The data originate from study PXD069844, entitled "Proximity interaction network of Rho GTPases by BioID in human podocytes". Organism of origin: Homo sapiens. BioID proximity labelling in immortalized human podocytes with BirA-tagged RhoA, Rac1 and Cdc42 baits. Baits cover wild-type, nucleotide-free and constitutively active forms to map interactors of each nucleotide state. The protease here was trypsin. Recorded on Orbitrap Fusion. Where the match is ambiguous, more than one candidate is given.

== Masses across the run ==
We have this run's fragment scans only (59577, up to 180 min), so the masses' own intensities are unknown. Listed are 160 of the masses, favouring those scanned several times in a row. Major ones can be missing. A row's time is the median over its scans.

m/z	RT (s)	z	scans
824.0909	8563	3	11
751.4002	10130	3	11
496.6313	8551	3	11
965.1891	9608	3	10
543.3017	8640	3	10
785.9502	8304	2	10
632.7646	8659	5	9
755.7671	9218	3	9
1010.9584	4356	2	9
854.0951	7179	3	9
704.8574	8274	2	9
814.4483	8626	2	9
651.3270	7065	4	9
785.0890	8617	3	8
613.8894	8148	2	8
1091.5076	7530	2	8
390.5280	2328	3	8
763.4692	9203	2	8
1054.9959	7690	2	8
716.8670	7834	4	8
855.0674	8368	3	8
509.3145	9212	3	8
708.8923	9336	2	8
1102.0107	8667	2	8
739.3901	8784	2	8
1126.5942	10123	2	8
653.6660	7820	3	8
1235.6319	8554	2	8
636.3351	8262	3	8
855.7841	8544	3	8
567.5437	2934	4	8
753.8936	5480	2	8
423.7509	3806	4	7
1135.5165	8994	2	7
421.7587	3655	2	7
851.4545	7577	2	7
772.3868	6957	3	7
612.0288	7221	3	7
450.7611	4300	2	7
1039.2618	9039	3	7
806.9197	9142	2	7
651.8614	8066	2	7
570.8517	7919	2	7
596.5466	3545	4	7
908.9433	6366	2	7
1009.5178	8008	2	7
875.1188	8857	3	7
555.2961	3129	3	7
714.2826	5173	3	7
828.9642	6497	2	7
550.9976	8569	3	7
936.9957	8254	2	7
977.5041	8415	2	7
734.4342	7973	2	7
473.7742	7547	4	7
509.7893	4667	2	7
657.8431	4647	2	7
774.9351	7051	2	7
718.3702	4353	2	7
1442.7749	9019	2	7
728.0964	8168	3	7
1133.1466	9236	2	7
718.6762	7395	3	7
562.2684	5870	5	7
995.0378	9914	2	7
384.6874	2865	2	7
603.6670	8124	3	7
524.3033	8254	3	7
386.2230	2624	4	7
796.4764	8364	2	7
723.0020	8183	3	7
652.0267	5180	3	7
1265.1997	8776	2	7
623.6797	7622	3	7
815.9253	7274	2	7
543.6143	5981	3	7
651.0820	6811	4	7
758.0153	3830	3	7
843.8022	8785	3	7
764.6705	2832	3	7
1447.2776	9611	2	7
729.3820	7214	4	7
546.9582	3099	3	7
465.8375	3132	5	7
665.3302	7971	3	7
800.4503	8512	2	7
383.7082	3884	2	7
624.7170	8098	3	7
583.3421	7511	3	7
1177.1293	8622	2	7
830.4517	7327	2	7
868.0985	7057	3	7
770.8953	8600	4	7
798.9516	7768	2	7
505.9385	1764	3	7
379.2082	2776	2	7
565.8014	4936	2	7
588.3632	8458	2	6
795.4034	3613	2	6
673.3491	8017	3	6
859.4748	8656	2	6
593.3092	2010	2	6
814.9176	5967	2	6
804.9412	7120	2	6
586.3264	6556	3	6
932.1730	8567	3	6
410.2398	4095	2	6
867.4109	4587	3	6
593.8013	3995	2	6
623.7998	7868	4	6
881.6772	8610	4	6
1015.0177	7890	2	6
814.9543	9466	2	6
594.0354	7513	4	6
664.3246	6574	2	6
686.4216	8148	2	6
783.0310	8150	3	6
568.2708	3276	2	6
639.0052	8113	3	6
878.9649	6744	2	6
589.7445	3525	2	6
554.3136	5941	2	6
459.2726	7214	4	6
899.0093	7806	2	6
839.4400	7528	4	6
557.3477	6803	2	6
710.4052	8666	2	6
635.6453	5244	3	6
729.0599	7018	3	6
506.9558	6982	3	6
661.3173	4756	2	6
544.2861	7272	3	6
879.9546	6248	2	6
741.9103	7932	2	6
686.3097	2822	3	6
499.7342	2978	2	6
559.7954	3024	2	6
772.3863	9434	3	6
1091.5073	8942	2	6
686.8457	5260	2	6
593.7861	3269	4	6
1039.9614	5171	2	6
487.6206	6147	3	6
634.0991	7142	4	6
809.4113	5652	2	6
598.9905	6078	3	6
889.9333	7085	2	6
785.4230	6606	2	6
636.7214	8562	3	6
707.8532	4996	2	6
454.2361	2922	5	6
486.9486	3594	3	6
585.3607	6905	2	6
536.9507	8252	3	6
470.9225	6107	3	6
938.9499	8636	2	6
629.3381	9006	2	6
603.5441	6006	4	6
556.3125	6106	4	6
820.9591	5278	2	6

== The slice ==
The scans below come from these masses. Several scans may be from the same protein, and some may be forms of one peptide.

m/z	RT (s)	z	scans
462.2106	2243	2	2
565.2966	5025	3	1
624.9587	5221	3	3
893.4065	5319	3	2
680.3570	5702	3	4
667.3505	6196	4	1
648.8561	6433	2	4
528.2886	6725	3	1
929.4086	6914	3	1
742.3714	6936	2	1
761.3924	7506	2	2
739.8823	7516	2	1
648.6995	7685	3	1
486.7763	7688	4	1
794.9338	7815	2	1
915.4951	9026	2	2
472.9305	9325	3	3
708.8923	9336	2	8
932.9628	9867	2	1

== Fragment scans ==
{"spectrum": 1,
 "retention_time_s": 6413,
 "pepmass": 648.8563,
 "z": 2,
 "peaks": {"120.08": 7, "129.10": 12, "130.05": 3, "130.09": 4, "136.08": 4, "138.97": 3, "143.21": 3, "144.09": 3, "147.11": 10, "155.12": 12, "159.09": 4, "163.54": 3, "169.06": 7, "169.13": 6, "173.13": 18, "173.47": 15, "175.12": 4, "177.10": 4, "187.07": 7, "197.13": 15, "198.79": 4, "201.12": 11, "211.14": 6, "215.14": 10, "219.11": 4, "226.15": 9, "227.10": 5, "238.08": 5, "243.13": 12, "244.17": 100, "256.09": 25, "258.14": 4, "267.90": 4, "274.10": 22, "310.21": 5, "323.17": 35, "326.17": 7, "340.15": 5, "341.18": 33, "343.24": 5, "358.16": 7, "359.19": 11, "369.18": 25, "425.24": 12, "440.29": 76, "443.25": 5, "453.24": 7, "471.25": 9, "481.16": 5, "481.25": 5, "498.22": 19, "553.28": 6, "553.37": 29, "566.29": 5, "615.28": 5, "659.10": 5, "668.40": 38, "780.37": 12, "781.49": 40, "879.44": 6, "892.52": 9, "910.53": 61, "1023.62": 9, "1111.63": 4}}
Top hit: EGSIEIDIPVPK
Confidence in the match: 0.99
Other contenders: none close
From: Methylcrotonoyl-CoA carboxylase subunit alpha, mitochondrial (MCCC1, Q96RQ3)
Identified fragments:
y1-H2O	129.10
y1-NH3	130.09
y1	147.11
b2-H2O	169.06
internal PV-CO	169.13
internal SI-CO	173.13
b2	187.07
internal PV	197.13
internal SI	201.12
internal IP	211.14
internal IE-CO	215.14
y2-H2O	226.15
internal IE	243.13
y2	244.17
b3-H2O	256.09
b3	274.10
internal IPV	310.21
internal DIP	326.17
y3	343.24
internal EID	358.16
b4-H2O	369.18
internal DIPV	425.24
y4	440.29
internal SIEI	443.25
internal IEID	471.25
b5-H2O	498.22
y5	553.37
y6	668.40
y7	781.49
y8-H2O	892.52
y8	910.53
y9	1023.62

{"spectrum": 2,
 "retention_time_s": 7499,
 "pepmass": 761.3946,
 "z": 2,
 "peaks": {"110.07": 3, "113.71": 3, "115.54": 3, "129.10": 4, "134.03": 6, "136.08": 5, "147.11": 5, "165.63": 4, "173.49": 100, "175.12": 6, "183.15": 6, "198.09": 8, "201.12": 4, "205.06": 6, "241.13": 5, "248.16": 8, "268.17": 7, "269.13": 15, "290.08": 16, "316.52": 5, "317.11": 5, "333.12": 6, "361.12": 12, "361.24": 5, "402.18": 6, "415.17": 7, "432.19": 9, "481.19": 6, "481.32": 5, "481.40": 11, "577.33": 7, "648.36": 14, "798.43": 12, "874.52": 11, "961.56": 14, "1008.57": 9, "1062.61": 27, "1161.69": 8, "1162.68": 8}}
Top hit: AGC(cm)AVTSLLASELTK
Confidence in the match: 0.99
Other contenders: none close
From: Protein diaphanous homolog 1 (DIAPH1, O60610)
Identified fragments:
y1-H2O	129.10
y1	147.11
y2	248.16
b3	290.08
b4	361.12
y3	361.24
y5	577.33
y6	648.36
y8	874.52
y9	961.56
y10	1062.61
y11	1161.69

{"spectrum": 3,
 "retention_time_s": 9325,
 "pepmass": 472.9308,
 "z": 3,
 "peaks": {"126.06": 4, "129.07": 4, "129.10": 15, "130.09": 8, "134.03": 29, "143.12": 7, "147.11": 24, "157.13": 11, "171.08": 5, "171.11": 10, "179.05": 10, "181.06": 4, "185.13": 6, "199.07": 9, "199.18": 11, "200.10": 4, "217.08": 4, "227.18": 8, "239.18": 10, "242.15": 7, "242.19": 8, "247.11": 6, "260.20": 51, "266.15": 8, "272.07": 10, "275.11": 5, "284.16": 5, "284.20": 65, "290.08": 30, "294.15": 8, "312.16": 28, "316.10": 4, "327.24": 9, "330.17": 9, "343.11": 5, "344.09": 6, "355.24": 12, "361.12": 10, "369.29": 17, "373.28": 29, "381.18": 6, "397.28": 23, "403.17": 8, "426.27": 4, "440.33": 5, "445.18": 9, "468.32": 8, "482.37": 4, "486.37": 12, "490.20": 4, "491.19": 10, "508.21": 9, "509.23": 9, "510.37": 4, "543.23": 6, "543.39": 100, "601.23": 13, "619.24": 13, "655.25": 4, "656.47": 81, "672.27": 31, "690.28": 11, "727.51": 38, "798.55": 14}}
Top hit: ESLC(cm)QAALGLILK
Confidence in the match: 0.99
Other contenders: none close
From: Methylcrotonoyl-CoA carboxylase subunit alpha, mitochondrial (MCCC1, Q96RQ3)
Identified fragments:
y1-H2O	129.10
y1-NH3	130.09
internal LG-CO	143.12
y1	147.11
internal AL-CO	157.13
internal LG	171.11
internal AL	185.13
b2-H2O	199.07
internal LI-CO	199.18
internal QA	200.10
b2	217.08
internal LI	227.18
internal ALG	242.15
y2-H2O	242.19
internal LC(cm)-CO	247.11
y2	260.20
internal LC(cm)	275.11
internal LGL	284.20
internal C(cm)Q	290.08
b3-H2O	312.16
b3	330.17
internal ALGL	355.24
internal C(cm)QA	361.12
y3	373.28
internal LGLI	397.28
internal LC(cm)Q	403.17
y4	486.37
internal SLC(cm)Q	490.20
b4	491.19
y5	543.39
b5-H2O	601.23
b5	619.24
y6	656.47
b6-H2O	672.27
b6	690.28
y7	727.51
y8	798.55

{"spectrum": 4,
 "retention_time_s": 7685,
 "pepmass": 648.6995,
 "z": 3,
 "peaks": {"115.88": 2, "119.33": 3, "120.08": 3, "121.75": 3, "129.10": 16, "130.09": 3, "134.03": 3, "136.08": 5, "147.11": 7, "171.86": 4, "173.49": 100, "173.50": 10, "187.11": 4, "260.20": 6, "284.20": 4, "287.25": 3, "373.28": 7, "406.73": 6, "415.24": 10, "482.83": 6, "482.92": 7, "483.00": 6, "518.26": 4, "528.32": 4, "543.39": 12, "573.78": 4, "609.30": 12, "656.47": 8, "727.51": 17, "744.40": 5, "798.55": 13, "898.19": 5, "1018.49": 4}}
Top hit: K(cm)AAAKESLC(cm)QAALGLILK
Confidence in the match: 0.45
Other contenders: KAAAK(cm)ESLC(cm)QAALGLILK, 0.30; other, 0.25
From: Methylcrotonoyl-CoA carboxylase subunit alpha, mitochondrial (MCCC1, Q96RQ3), if the peptide is right
Identified fragments (first sequence):
y1-H2O	129.10
y1-NH3	130.09
y1	147.11
y2	260.20
internal LGL	284.20
y3	373.28
b5	528.32
y5	543.39
b10^2+	573.78
b11^2+	609.30
y6	656.47
y7	727.51
b7	744.40
y8	798.55
b9	1018.49

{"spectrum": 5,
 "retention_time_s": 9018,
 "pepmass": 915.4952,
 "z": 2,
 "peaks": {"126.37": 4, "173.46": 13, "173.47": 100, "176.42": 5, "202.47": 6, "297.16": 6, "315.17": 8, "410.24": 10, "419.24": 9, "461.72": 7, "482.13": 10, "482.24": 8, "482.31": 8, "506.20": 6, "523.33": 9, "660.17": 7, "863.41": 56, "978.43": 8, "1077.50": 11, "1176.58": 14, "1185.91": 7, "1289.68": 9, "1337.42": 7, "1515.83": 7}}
Top hit: SAGVLLLVVDPC(cm)SVPFR
Confidence in the match: 0.90
Other contenders: none close
From: Cell surface hyaluronidase CEMIP2 (CEMIP2, Q9UHN6)
Identified fragments:
b4-H2O	297.16
b4	315.17
b5-H2O	410.24
y3	419.24
b6-H2O	523.33
y7	863.41
y8	978.43
y9	1077.50
y10	1176.58
y11	1289.68
y13	1515.83

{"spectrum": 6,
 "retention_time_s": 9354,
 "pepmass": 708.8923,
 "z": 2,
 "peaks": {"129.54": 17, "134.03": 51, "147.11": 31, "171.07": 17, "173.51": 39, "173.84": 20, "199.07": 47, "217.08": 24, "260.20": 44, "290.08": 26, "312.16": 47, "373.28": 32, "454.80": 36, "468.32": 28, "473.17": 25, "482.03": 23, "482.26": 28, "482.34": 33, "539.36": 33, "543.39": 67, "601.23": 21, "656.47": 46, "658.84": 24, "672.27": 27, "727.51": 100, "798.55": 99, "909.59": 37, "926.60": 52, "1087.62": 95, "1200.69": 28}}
The same neutral mass as scan 3, in a different charge state and at about the same time. Recurring here: scan 3's b2, y1, y2, y3, y5, y6, y7 and y8.
Top hit: ESLC(cm)QAALGLILK
Confidence in the match: 0.99
Other contenders: none close
From: Methylcrotonoyl-CoA carboxylase subunit alpha, mitochondrial (MCCC1, Q96RQ3)
Identified fragments:
y1	147.11
b2-H2O	199.07
b2	217.08
y2	260.20
internal C(cm)Q	290.08
b3-H2O	312.16
y3	373.28
b4-H2O	473.17
y5	543.39
b5-H2O	601.23
y6	656.47
b6-H2O	672.27
y7	727.51
y8	798.55
y9-NH3	909.59
y9	926.60
y10	1087.62
y11	1200.69

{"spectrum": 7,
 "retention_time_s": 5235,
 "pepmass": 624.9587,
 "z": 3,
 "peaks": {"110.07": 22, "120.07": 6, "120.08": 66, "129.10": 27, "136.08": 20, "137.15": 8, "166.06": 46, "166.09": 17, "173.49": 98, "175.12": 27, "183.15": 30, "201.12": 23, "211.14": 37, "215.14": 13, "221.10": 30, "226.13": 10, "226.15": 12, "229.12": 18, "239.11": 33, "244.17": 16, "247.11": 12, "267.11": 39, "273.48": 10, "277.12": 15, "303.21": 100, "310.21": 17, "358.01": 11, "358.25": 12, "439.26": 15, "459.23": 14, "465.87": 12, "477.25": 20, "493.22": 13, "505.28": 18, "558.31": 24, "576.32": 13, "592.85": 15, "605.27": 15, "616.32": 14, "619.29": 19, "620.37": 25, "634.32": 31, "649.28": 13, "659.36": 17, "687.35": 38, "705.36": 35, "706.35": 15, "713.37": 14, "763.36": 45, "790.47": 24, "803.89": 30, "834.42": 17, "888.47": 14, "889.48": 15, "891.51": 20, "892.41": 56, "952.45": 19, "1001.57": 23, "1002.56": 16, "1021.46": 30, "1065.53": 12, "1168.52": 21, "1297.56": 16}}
Top hit: (fo)-HTPLVEFEEEESDKR
Confidence in the match: 0.85
Other contenders: other, 0.15
From: Methylcrotonoyl-CoA carboxylase subunit alpha, mitochondrial (MCCC1, Q96RQ3)
Identified fragments:
Imm-H	110.07
Imm-F	120.08
b1	166.06
y1	175.12
internal PL-CO	183.15
internal VE-CO	201.12
internal PL	211.14
internal VE	229.12
a2	239.11
b2	267.11
internal EF	277.12
y2	303.21
internal PLV	310.21
internal PLVE	439.26
b4-H2O	459.23
b4	477.25
y4	505.28
b5-H2O	558.31
b5	576.32
precursor-NH3^3+	619.29
y5	634.32
y10^2+	649.28
b6-H2O	687.35
b6	705.36
y6	763.36
y13^2+	803.89
b7-H2O	834.42
y7	892.41
y8	1021.46
y9	1168.52
y10	1297.56

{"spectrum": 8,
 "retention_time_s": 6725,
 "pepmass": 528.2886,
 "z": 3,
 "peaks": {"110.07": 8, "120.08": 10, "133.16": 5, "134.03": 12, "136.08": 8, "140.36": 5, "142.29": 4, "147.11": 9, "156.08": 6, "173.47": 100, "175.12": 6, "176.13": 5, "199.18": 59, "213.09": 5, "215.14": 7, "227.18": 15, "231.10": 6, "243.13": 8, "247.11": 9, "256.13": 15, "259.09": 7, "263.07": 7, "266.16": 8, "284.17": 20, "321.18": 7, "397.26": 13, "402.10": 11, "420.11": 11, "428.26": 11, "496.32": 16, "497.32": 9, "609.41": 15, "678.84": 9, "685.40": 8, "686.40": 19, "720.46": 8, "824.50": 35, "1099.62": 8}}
Top hit: LIEEC(cm)ISQIVLHK
Confidence in the match: 0.99
Other contenders: none close
From: Protein diaphanous homolog 1 (DIAPH1, O60610)
Identified fragments:
Imm-H	110.07
y1	147.11
a2	199.18
b2	227.18
y2-H2O	266.16
y2	284.17
y3	397.26
internal EEC(cm)-H2O	402.10
internal EEC(cm)	420.11
y4	496.32
y5	609.41
y11^2+	678.84
y7	824.50

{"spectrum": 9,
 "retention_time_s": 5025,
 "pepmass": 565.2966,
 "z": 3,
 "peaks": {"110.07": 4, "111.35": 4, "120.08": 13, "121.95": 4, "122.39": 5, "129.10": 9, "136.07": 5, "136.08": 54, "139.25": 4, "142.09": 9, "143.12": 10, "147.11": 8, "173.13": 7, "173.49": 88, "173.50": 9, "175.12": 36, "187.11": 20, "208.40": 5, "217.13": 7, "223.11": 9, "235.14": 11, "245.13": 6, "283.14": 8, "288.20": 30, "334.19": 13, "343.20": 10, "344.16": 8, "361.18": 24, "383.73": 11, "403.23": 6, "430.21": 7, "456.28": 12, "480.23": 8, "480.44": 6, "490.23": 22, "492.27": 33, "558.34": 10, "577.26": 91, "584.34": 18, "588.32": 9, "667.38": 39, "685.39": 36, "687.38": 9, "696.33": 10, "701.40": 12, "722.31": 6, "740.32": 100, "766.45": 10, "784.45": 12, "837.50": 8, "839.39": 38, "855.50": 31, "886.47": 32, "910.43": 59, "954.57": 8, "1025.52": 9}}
Top hit: K(cm)LGVQTVAVYSEADR
Confidence in the match: 0.75
Other contenders: other, 0.25
From: Methylcrotonoyl-CoA carboxylase subunit alpha, mitochondrial (MCCC1, Q96RQ3), if the peptide is right
Identified fragments:
Imm-Y	136.08
b2-NH3^2+	142.09
y1	175.12
b6-H2O^2+	334.19
b6^2+	343.20
y3-NH3	344.16
y3	361.18
b7-H2O^2+	383.73
b4	456.28
y4	490.23
y5	577.26
b5	584.34
b6-H2O	667.38
b6	685.39
y6-H2O	722.31
y6	740.32
b7-H2O	766.45
b7	784.45
b8-H2O	837.50
y7	839.39
b8	855.50
y8	910.43
b9	954.57

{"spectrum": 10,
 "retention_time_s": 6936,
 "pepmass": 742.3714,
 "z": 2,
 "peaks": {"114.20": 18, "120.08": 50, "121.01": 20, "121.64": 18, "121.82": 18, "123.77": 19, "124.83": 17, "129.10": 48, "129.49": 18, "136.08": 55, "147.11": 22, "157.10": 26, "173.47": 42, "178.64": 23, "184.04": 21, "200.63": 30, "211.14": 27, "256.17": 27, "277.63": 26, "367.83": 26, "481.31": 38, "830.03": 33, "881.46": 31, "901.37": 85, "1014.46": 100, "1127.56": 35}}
Top hit: GVVTLLSDYEVC(cm)K
Confidence in the match: 0.90
Other contenders: none close
From: mRNA turnover protein 4 homolog (MRTO4, Q9UKD2)
Identified fragments:
a2	129.10
Imm-Y	136.08
y1	147.11
b2	157.10
b3	256.17
y7	901.37

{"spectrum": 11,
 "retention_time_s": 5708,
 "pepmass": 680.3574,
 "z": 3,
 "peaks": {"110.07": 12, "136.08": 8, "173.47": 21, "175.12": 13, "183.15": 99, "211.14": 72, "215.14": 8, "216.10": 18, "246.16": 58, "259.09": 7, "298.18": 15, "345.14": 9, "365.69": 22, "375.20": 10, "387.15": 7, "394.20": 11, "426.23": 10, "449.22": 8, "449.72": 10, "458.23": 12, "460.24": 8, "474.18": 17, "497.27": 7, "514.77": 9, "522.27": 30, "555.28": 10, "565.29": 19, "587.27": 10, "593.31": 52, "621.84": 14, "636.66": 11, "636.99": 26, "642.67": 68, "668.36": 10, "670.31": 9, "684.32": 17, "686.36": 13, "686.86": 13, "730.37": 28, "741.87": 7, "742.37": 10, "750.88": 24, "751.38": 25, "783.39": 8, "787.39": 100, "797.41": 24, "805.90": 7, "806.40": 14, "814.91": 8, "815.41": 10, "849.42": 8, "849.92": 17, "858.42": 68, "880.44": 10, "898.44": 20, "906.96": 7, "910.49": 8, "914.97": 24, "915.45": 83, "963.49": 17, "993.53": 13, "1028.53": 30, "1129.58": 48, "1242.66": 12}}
Top hit: IPLSQEEITLQGHAFEAR
Confidence in the match: 0.99
Other contenders: none close
From: Methylcrotonoyl-CoA carboxylase subunit alpha, mitochondrial (MCCC1, Q96RQ3)
Identified fragments:
Imm-H	110.07
y1	175.12
a2	183.15
b2	211.14
internal IT	215.14
internal SQ	216.10
y2	246.16
internal EE	259.09
internal PLS	298.18
internal SQE	345.14
y6^2+	365.69
y3	375.20
internal QEE	387.15
y7^2+	394.20
internal PLSQ	426.23
y8-H2O^2+	449.22
y8^2+	458.23
internal SQEE	474.18
y9^2+	514.77
y4	522.27
internal PLSQE	555.28
y10^2+	565.29
y5	593.31
y11^2+	621.84
y17^3+	642.67
b6	668.36
internal PLSQEE	684.32
y12^2+	686.36
y12^2+ iso1	686.86
y6	730.37
y13-H2O^2+	741.87
y13-H2O^2+ iso1	742.37
y13^2+	750.88
y13^2+ iso1	751.38
y7	787.39
b7	797.41
y14-H2O^2+	805.90
y14-NH3^2+	806.40
y14^2+	814.91
y14^2+ iso1	815.41
y15-H2O^2+	849.42
y15-NH3^2+	849.92
y15^2+	858.42
b8	910.49
y16^2+	914.97
y8	915.45
y17^2+	963.49
b9-H2O	993.53
y9	1028.53
y10	1129.58
y11	1242.66

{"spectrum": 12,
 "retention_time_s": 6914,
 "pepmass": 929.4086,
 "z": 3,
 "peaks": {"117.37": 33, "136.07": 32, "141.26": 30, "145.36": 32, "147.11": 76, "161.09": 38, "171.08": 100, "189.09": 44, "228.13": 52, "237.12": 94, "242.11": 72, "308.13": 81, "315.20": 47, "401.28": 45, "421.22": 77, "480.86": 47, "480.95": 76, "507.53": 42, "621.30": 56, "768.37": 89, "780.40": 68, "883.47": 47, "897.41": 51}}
Top hit: TSAAQAIHPGC(cm)GFLSENM(ox)EFAELC(cm)K
Confidence in the match: 0.90
Other contenders: none close
From: Methylcrotonoyl-CoA carboxylase subunit alpha, mitochondrial (MCCC1, Q96RQ3)
Identified fragments:
y1	147.11
a2	161.09
b2-H2O	171.08
b2	189.09
b3-H2O	242.11
y2	308.13
y3	421.22
y5	621.30
y6	768.37
b8	780.40
y7	897.41

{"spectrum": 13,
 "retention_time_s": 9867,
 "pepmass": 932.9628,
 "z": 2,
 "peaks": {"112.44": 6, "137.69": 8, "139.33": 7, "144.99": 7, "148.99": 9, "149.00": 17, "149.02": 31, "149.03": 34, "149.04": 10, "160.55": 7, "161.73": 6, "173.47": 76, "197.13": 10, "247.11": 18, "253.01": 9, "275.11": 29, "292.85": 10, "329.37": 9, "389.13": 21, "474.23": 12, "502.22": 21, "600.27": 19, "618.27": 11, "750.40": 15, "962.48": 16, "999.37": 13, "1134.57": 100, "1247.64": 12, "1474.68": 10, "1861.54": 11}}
Top hit: C(cm)LLTELPSFLC(cm)VASPR
Confidence in the match: 0.60
Other contenders: other, 0.40
From: Chromatin-remodeling ATPase INO80 (INO80, Q9ULG1), if the peptide is right
Identified fragments:
a2	247.11
b2	275.11
b5-H2O	600.27
b5	618.27
y10	1134.57
y11	1247.64

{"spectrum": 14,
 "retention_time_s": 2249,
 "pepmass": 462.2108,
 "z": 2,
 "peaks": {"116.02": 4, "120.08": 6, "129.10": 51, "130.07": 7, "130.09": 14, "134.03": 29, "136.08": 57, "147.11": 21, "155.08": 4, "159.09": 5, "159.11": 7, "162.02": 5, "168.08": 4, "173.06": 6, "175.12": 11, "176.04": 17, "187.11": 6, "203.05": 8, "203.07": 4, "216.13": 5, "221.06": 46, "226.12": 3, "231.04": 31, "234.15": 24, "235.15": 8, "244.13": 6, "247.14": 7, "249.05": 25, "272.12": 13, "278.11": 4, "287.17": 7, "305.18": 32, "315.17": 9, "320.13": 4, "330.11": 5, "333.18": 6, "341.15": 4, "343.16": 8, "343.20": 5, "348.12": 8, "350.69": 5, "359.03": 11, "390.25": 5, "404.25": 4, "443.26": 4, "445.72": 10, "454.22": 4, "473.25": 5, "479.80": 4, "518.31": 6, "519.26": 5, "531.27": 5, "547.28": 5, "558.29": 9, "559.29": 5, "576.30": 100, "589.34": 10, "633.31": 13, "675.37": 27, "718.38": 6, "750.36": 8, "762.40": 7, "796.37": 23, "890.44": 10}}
Top hit: C(cm)SVN(deam)GVASK
Confidence in the match: 0.98
Other contenders: none close
From: Methylcrotonoyl-CoA carboxylase subunit alpha, mitochondrial (MCCC1, Q96RQ3)
Identified fragments:
y1-H2O	129.10
y1-NH3	130.09
a1	134.03
y1	147.11
internal SV-CO	159.11
internal N(deam)G	173.06
internal SV	187.11
y2-H2O	216.13
a2	221.06
b2-H2O	231.04
y2	234.15
b2	249.05
internal VN(deam)G	272.12
y3-H2O	287.17
y3	305.18
internal GVAS	315.17
a3	320.13
b3-H2O	330.11
internal N(deam)GVA	343.16
b3	348.12
y4	404.25
y5-H2O	443.26
y6-H2O	558.29
y6	576.30
y7	675.37
y8	762.40

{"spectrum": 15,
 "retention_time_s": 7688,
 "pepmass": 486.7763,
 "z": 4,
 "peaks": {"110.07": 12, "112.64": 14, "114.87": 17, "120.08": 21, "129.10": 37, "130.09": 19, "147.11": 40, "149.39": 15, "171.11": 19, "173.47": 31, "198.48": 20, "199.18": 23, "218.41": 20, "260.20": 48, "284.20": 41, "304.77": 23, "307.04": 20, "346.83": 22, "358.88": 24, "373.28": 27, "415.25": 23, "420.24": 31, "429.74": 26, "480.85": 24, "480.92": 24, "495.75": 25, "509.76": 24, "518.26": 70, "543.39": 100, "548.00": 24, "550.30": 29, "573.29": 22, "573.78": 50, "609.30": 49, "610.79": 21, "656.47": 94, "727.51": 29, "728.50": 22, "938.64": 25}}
Top hit: KAAAK(cm)ESLC(cm)QAALGLILK
Confidence in the match: 0.25
Other contenders: K(cm)AAAKESLC(cm)QAALGLILK, 0.10; other, 0.65
From: Methylcrotonoyl-CoA carboxylase subunit alpha, mitochondrial (MCCC1, Q96RQ3), if the peptide is right
Identified fragments (first sequence):
y1-H2O	129.10
y1-NH3	130.09
y1	147.11
internal LG	171.11
y2	260.20
internal LGL	284.20
y3	373.28
b8-H2O^2+	420.24
b9^2+	509.76
y5	543.39
b10^2+	573.78
b11^2+	609.30
y6	656.47
y7	727.51

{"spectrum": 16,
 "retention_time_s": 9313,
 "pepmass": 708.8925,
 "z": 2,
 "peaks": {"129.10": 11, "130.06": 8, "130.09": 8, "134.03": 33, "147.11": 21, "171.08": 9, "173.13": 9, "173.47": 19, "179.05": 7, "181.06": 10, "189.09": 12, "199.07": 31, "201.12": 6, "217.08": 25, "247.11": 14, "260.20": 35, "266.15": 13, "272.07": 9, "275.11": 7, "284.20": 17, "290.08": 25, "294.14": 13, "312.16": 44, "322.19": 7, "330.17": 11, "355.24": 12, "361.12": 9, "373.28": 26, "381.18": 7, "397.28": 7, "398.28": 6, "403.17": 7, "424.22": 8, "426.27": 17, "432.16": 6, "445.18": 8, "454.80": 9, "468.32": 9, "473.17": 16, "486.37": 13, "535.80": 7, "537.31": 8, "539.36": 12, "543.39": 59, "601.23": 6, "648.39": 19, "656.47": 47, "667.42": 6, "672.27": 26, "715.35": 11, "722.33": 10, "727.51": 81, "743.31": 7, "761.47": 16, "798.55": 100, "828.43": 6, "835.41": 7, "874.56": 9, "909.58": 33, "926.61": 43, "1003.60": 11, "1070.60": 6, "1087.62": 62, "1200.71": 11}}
Same neutral mass as scan 3, in a different charge state and at about the same time. Shared peaks include scan 3's y1, y2, y3, y4, y5, y6, y7 and y8.
Top hit: ESLC(cm)QAALGLILK
Confidence in the match: 0.99
Other contenders: none close
From: Methylcrotonoyl-CoA carboxylase subunit alpha, mitochondrial (MCCC1, Q96RQ3)
Identified fragments:
y1-H2O	129.10
y1-NH3	130.09
y1	147.11
internal SL-CO	173.13
a2	189.09
b2-H2O	199.07
internal SL	201.12
b2	217.08
internal LC(cm)-CO	247.11
y2	260.20
internal LC(cm)	275.11
internal LGL	284.20
internal C(cm)Q	290.08
b3-H2O	312.16
b3	330.17
internal ALGL	355.24
internal C(cm)QA	361.12
y3	373.28
internal LGLI	397.28
internal LC(cm)Q	403.17
internal C(cm)QAA	432.16
b4-H2O	473.17
y4	486.37
y10-NH3^2+	535.80
y5	543.39
b5-H2O	601.23
y6	656.47
b6-H2O	672.27
y7	727.51
b7-H2O	743.31
y8	798.55
y9-NH3	909.58
y9	926.61
y10-NH3	1070.60
y10	1087.62
y11	1200.71

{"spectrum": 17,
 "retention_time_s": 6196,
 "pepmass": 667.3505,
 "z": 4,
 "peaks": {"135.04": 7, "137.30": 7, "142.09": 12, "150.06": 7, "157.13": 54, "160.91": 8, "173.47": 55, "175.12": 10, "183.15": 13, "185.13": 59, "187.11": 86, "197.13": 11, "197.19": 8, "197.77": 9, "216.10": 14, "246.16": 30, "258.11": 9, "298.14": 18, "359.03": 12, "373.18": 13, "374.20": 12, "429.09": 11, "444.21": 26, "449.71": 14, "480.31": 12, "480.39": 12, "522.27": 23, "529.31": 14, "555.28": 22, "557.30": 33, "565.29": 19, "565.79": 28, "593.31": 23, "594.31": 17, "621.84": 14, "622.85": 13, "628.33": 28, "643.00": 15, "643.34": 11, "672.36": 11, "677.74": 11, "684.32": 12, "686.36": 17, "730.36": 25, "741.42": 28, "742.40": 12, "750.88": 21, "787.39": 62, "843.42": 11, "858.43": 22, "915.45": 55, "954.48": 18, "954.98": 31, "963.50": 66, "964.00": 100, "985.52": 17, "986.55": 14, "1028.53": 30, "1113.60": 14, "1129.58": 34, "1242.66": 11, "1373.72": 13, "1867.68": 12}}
Against scan 11, this peptide measures about 627.32 Da heavier. Shared peaks include that scan's y10, y10^2+, y11, y11^2+, y12^2+, y13^2+, y15^2+ and y17^2+.
Top hit: IAAGEK(cm)IPLSQEEITLQGHAFEAR
Confidence in the match: 0.70
Other contenders: other, 0.30
From: Methylcrotonoyl-CoA carboxylase subunit alpha, mitochondrial (MCCC1, Q96RQ3), if the peptide is right
Identified fragments:
a2	157.13
y1	175.12
b2	185.13
internal SQ	216.10
y2	246.16
internal QE	258.11
internal GEK(cm)	373.18
y8-NH3^2+	449.71
y4	522.27
internal PLSQE	555.28
y10^2+	565.29
y5	593.31
y11^2+	621.84
b6	628.33
y12^2+	686.36
y6	730.36
b7	741.42
y19^3+	742.40
y13^2+	750.88
y7	787.39
y15^2+	858.43
y8	915.45
y17-H2O^2+	954.48
y17-NH3^2+	954.98
y17^2+	963.50
y17^2+ iso1	964.00
y9	1028.53
y10	1129.58
y11	1242.66

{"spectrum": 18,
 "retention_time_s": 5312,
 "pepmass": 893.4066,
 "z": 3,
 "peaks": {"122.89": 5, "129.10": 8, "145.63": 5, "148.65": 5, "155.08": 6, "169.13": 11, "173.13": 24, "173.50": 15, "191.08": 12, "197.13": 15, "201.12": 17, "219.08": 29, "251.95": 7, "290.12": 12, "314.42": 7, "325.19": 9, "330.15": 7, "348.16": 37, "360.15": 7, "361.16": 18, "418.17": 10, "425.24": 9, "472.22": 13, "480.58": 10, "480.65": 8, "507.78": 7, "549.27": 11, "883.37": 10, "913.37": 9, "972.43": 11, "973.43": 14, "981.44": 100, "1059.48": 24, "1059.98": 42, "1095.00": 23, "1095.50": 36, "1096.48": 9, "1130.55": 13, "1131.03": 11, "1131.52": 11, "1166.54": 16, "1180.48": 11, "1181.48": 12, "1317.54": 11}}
Top hit: SIM(ox)AAAGVPVVEGYHGEDQSDQC(cm)LK
Confidence in the match: 0.90
Other contenders: none close
From: Methylcrotonoyl-CoA carboxylase subunit alpha, mitochondrial (MCCC1, Q96RQ3)
Identified fragments:
y1-H2O	129.10
internal VP-CO	169.13
a2	173.13
internal M(ox)A-CO	191.08
internal VP	197.13
b2	201.12
internal M(ox)A	219.08
internal M(ox)AA	290.12
internal AGVP	325.19
b3-H2O	330.15
b3	348.16
internal M(ox)AAA	361.16
internal PVVE	425.24
b5-H2O	472.22
y4	549.27
y15^2+	883.37
y17-H2O^2+	972.43
y17^2+	981.44
y19^2+	1059.48
y19^2+ iso1	1059.98
y20^2+	1095.00
y20^2+ iso1	1095.50
y10	1180.48
y10 iso1	1181.48
y11	1317.54

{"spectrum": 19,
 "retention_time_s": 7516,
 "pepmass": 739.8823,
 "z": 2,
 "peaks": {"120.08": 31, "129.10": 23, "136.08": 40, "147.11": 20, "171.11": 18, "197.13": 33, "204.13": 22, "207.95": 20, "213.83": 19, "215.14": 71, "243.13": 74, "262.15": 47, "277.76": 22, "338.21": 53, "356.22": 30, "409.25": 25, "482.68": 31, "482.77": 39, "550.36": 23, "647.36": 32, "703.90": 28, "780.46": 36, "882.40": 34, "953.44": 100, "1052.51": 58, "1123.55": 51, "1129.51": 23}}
Top hit: ELLAVAC(cm)EQFLGK
Confidence in the match: 0.99
Other contenders: none close
From: Flotillin-2 (FLOT2, Q14254)
Identified fragments:
Imm-F	120.08
y1-H2O	129.10
y1	147.11
internal AV	171.11
y2	204.13
a2	215.14
b2	243.13
b3-H2O	338.21
b3	356.22
b4-H2O	409.25
y7	882.40
y8	953.44
y9	1052.51
y10	1123.55

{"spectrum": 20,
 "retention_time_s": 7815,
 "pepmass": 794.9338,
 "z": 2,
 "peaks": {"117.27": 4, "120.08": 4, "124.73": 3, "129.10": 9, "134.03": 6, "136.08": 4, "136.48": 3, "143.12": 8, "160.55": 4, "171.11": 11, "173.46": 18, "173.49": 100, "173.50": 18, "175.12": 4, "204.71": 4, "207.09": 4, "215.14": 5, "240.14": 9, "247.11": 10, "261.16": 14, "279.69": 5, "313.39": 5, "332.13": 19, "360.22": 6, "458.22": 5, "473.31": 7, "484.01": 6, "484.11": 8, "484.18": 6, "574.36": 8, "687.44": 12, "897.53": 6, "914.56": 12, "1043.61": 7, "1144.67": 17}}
Top hit: VAC(cm)ITEQVLTLVNK
Confidence in the match: 0.99
Other contenders: none close
From: Dolichyl-diphosphooligosaccharide--protein glycosyltransferase subunit 1 (RPN1, P04843)
Identified fragments:
y1-H2O	129.10
a2	143.12
b2	171.11
y2	261.16
b3	332.13
y3	360.22
y4	473.31
y5	574.36
y6	687.44
y8	914.56
y9	1043.61
y10	1144.67

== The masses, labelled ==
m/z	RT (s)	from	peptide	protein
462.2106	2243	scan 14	C(cm)SVN(deam)GVASK	MCCC1
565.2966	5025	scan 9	K(cm)LGVQTVAVYSEADR (uncertain)	MCCC1, if the peptide is right
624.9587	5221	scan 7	(fo)-HTPLVEFEEEESDKR	MCCC1
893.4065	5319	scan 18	SIM(ox)AAAGVPVVEGYHGEDQSDQC(cm)LK	MCCC1
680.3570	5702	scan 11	IPLSQEEITLQGHAFEAR	MCCC1
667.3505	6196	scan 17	IAAGEK(cm)IPLSQEEITLQGHAFEAR (uncertain)	MCCC1, if the peptide is right
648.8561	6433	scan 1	EGSIEIDIPVPK	MCCC1
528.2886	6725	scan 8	LIEEC(cm)ISQIVLHK	DIAPH1
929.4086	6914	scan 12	TSAAQAIHPGC(cm)GFLSENM(ox)EFAELC(cm)K	MCCC1
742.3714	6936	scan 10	GVVTLLSDYEVC(cm)K	MRTO4
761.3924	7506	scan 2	AGC(cm)AVTSLLASELTK	DIAPH1
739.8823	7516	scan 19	ELLAVAC(cm)EQFLGK	FLOT2
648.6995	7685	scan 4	K(cm)AAAKESLC(cm)QAALGLILK (only a guess)	MCCC1, if the peptide is right
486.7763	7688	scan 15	KAAAK(cm)ESLC(cm)QAALGLILK (only a guess)	MCCC1, if the peptide is right
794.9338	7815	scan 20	VAC(cm)ITEQVLTLVNK	RPN1
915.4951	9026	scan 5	SAGVLLLVVDPC(cm)SVPFR	CEMIP2
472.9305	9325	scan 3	ESLC(cm)QAALGLILK	MCCC1
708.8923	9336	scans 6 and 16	ESLC(cm)QAALGLILK	MCCC1
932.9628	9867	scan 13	C(cm)LLTELPSFLC(cm)VASPR (uncertain)	INO80, if the peptide is right

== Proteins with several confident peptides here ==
- Scans 1, 3, 6, 7, 11, 12, 14, 16 and 18: 7 peptides of Methylcrotonoyl-CoA carboxylase subunit alpha, mitochondrial (MCCC1, Q96RQ3). These scans cover residues 119-143, 168-192, 368-385, 506-518, 600-608, 624-635 and 708-722 of its 725 residues. Scans 4, 9, 15 and 17 may belong here too.
- Scans 2 and 8: 2 peptides of Protein diaphanous homolog 1 (DIAPH1, O60610). These scans cover residues 433-445 and 1225-1239 of its 1272 residues.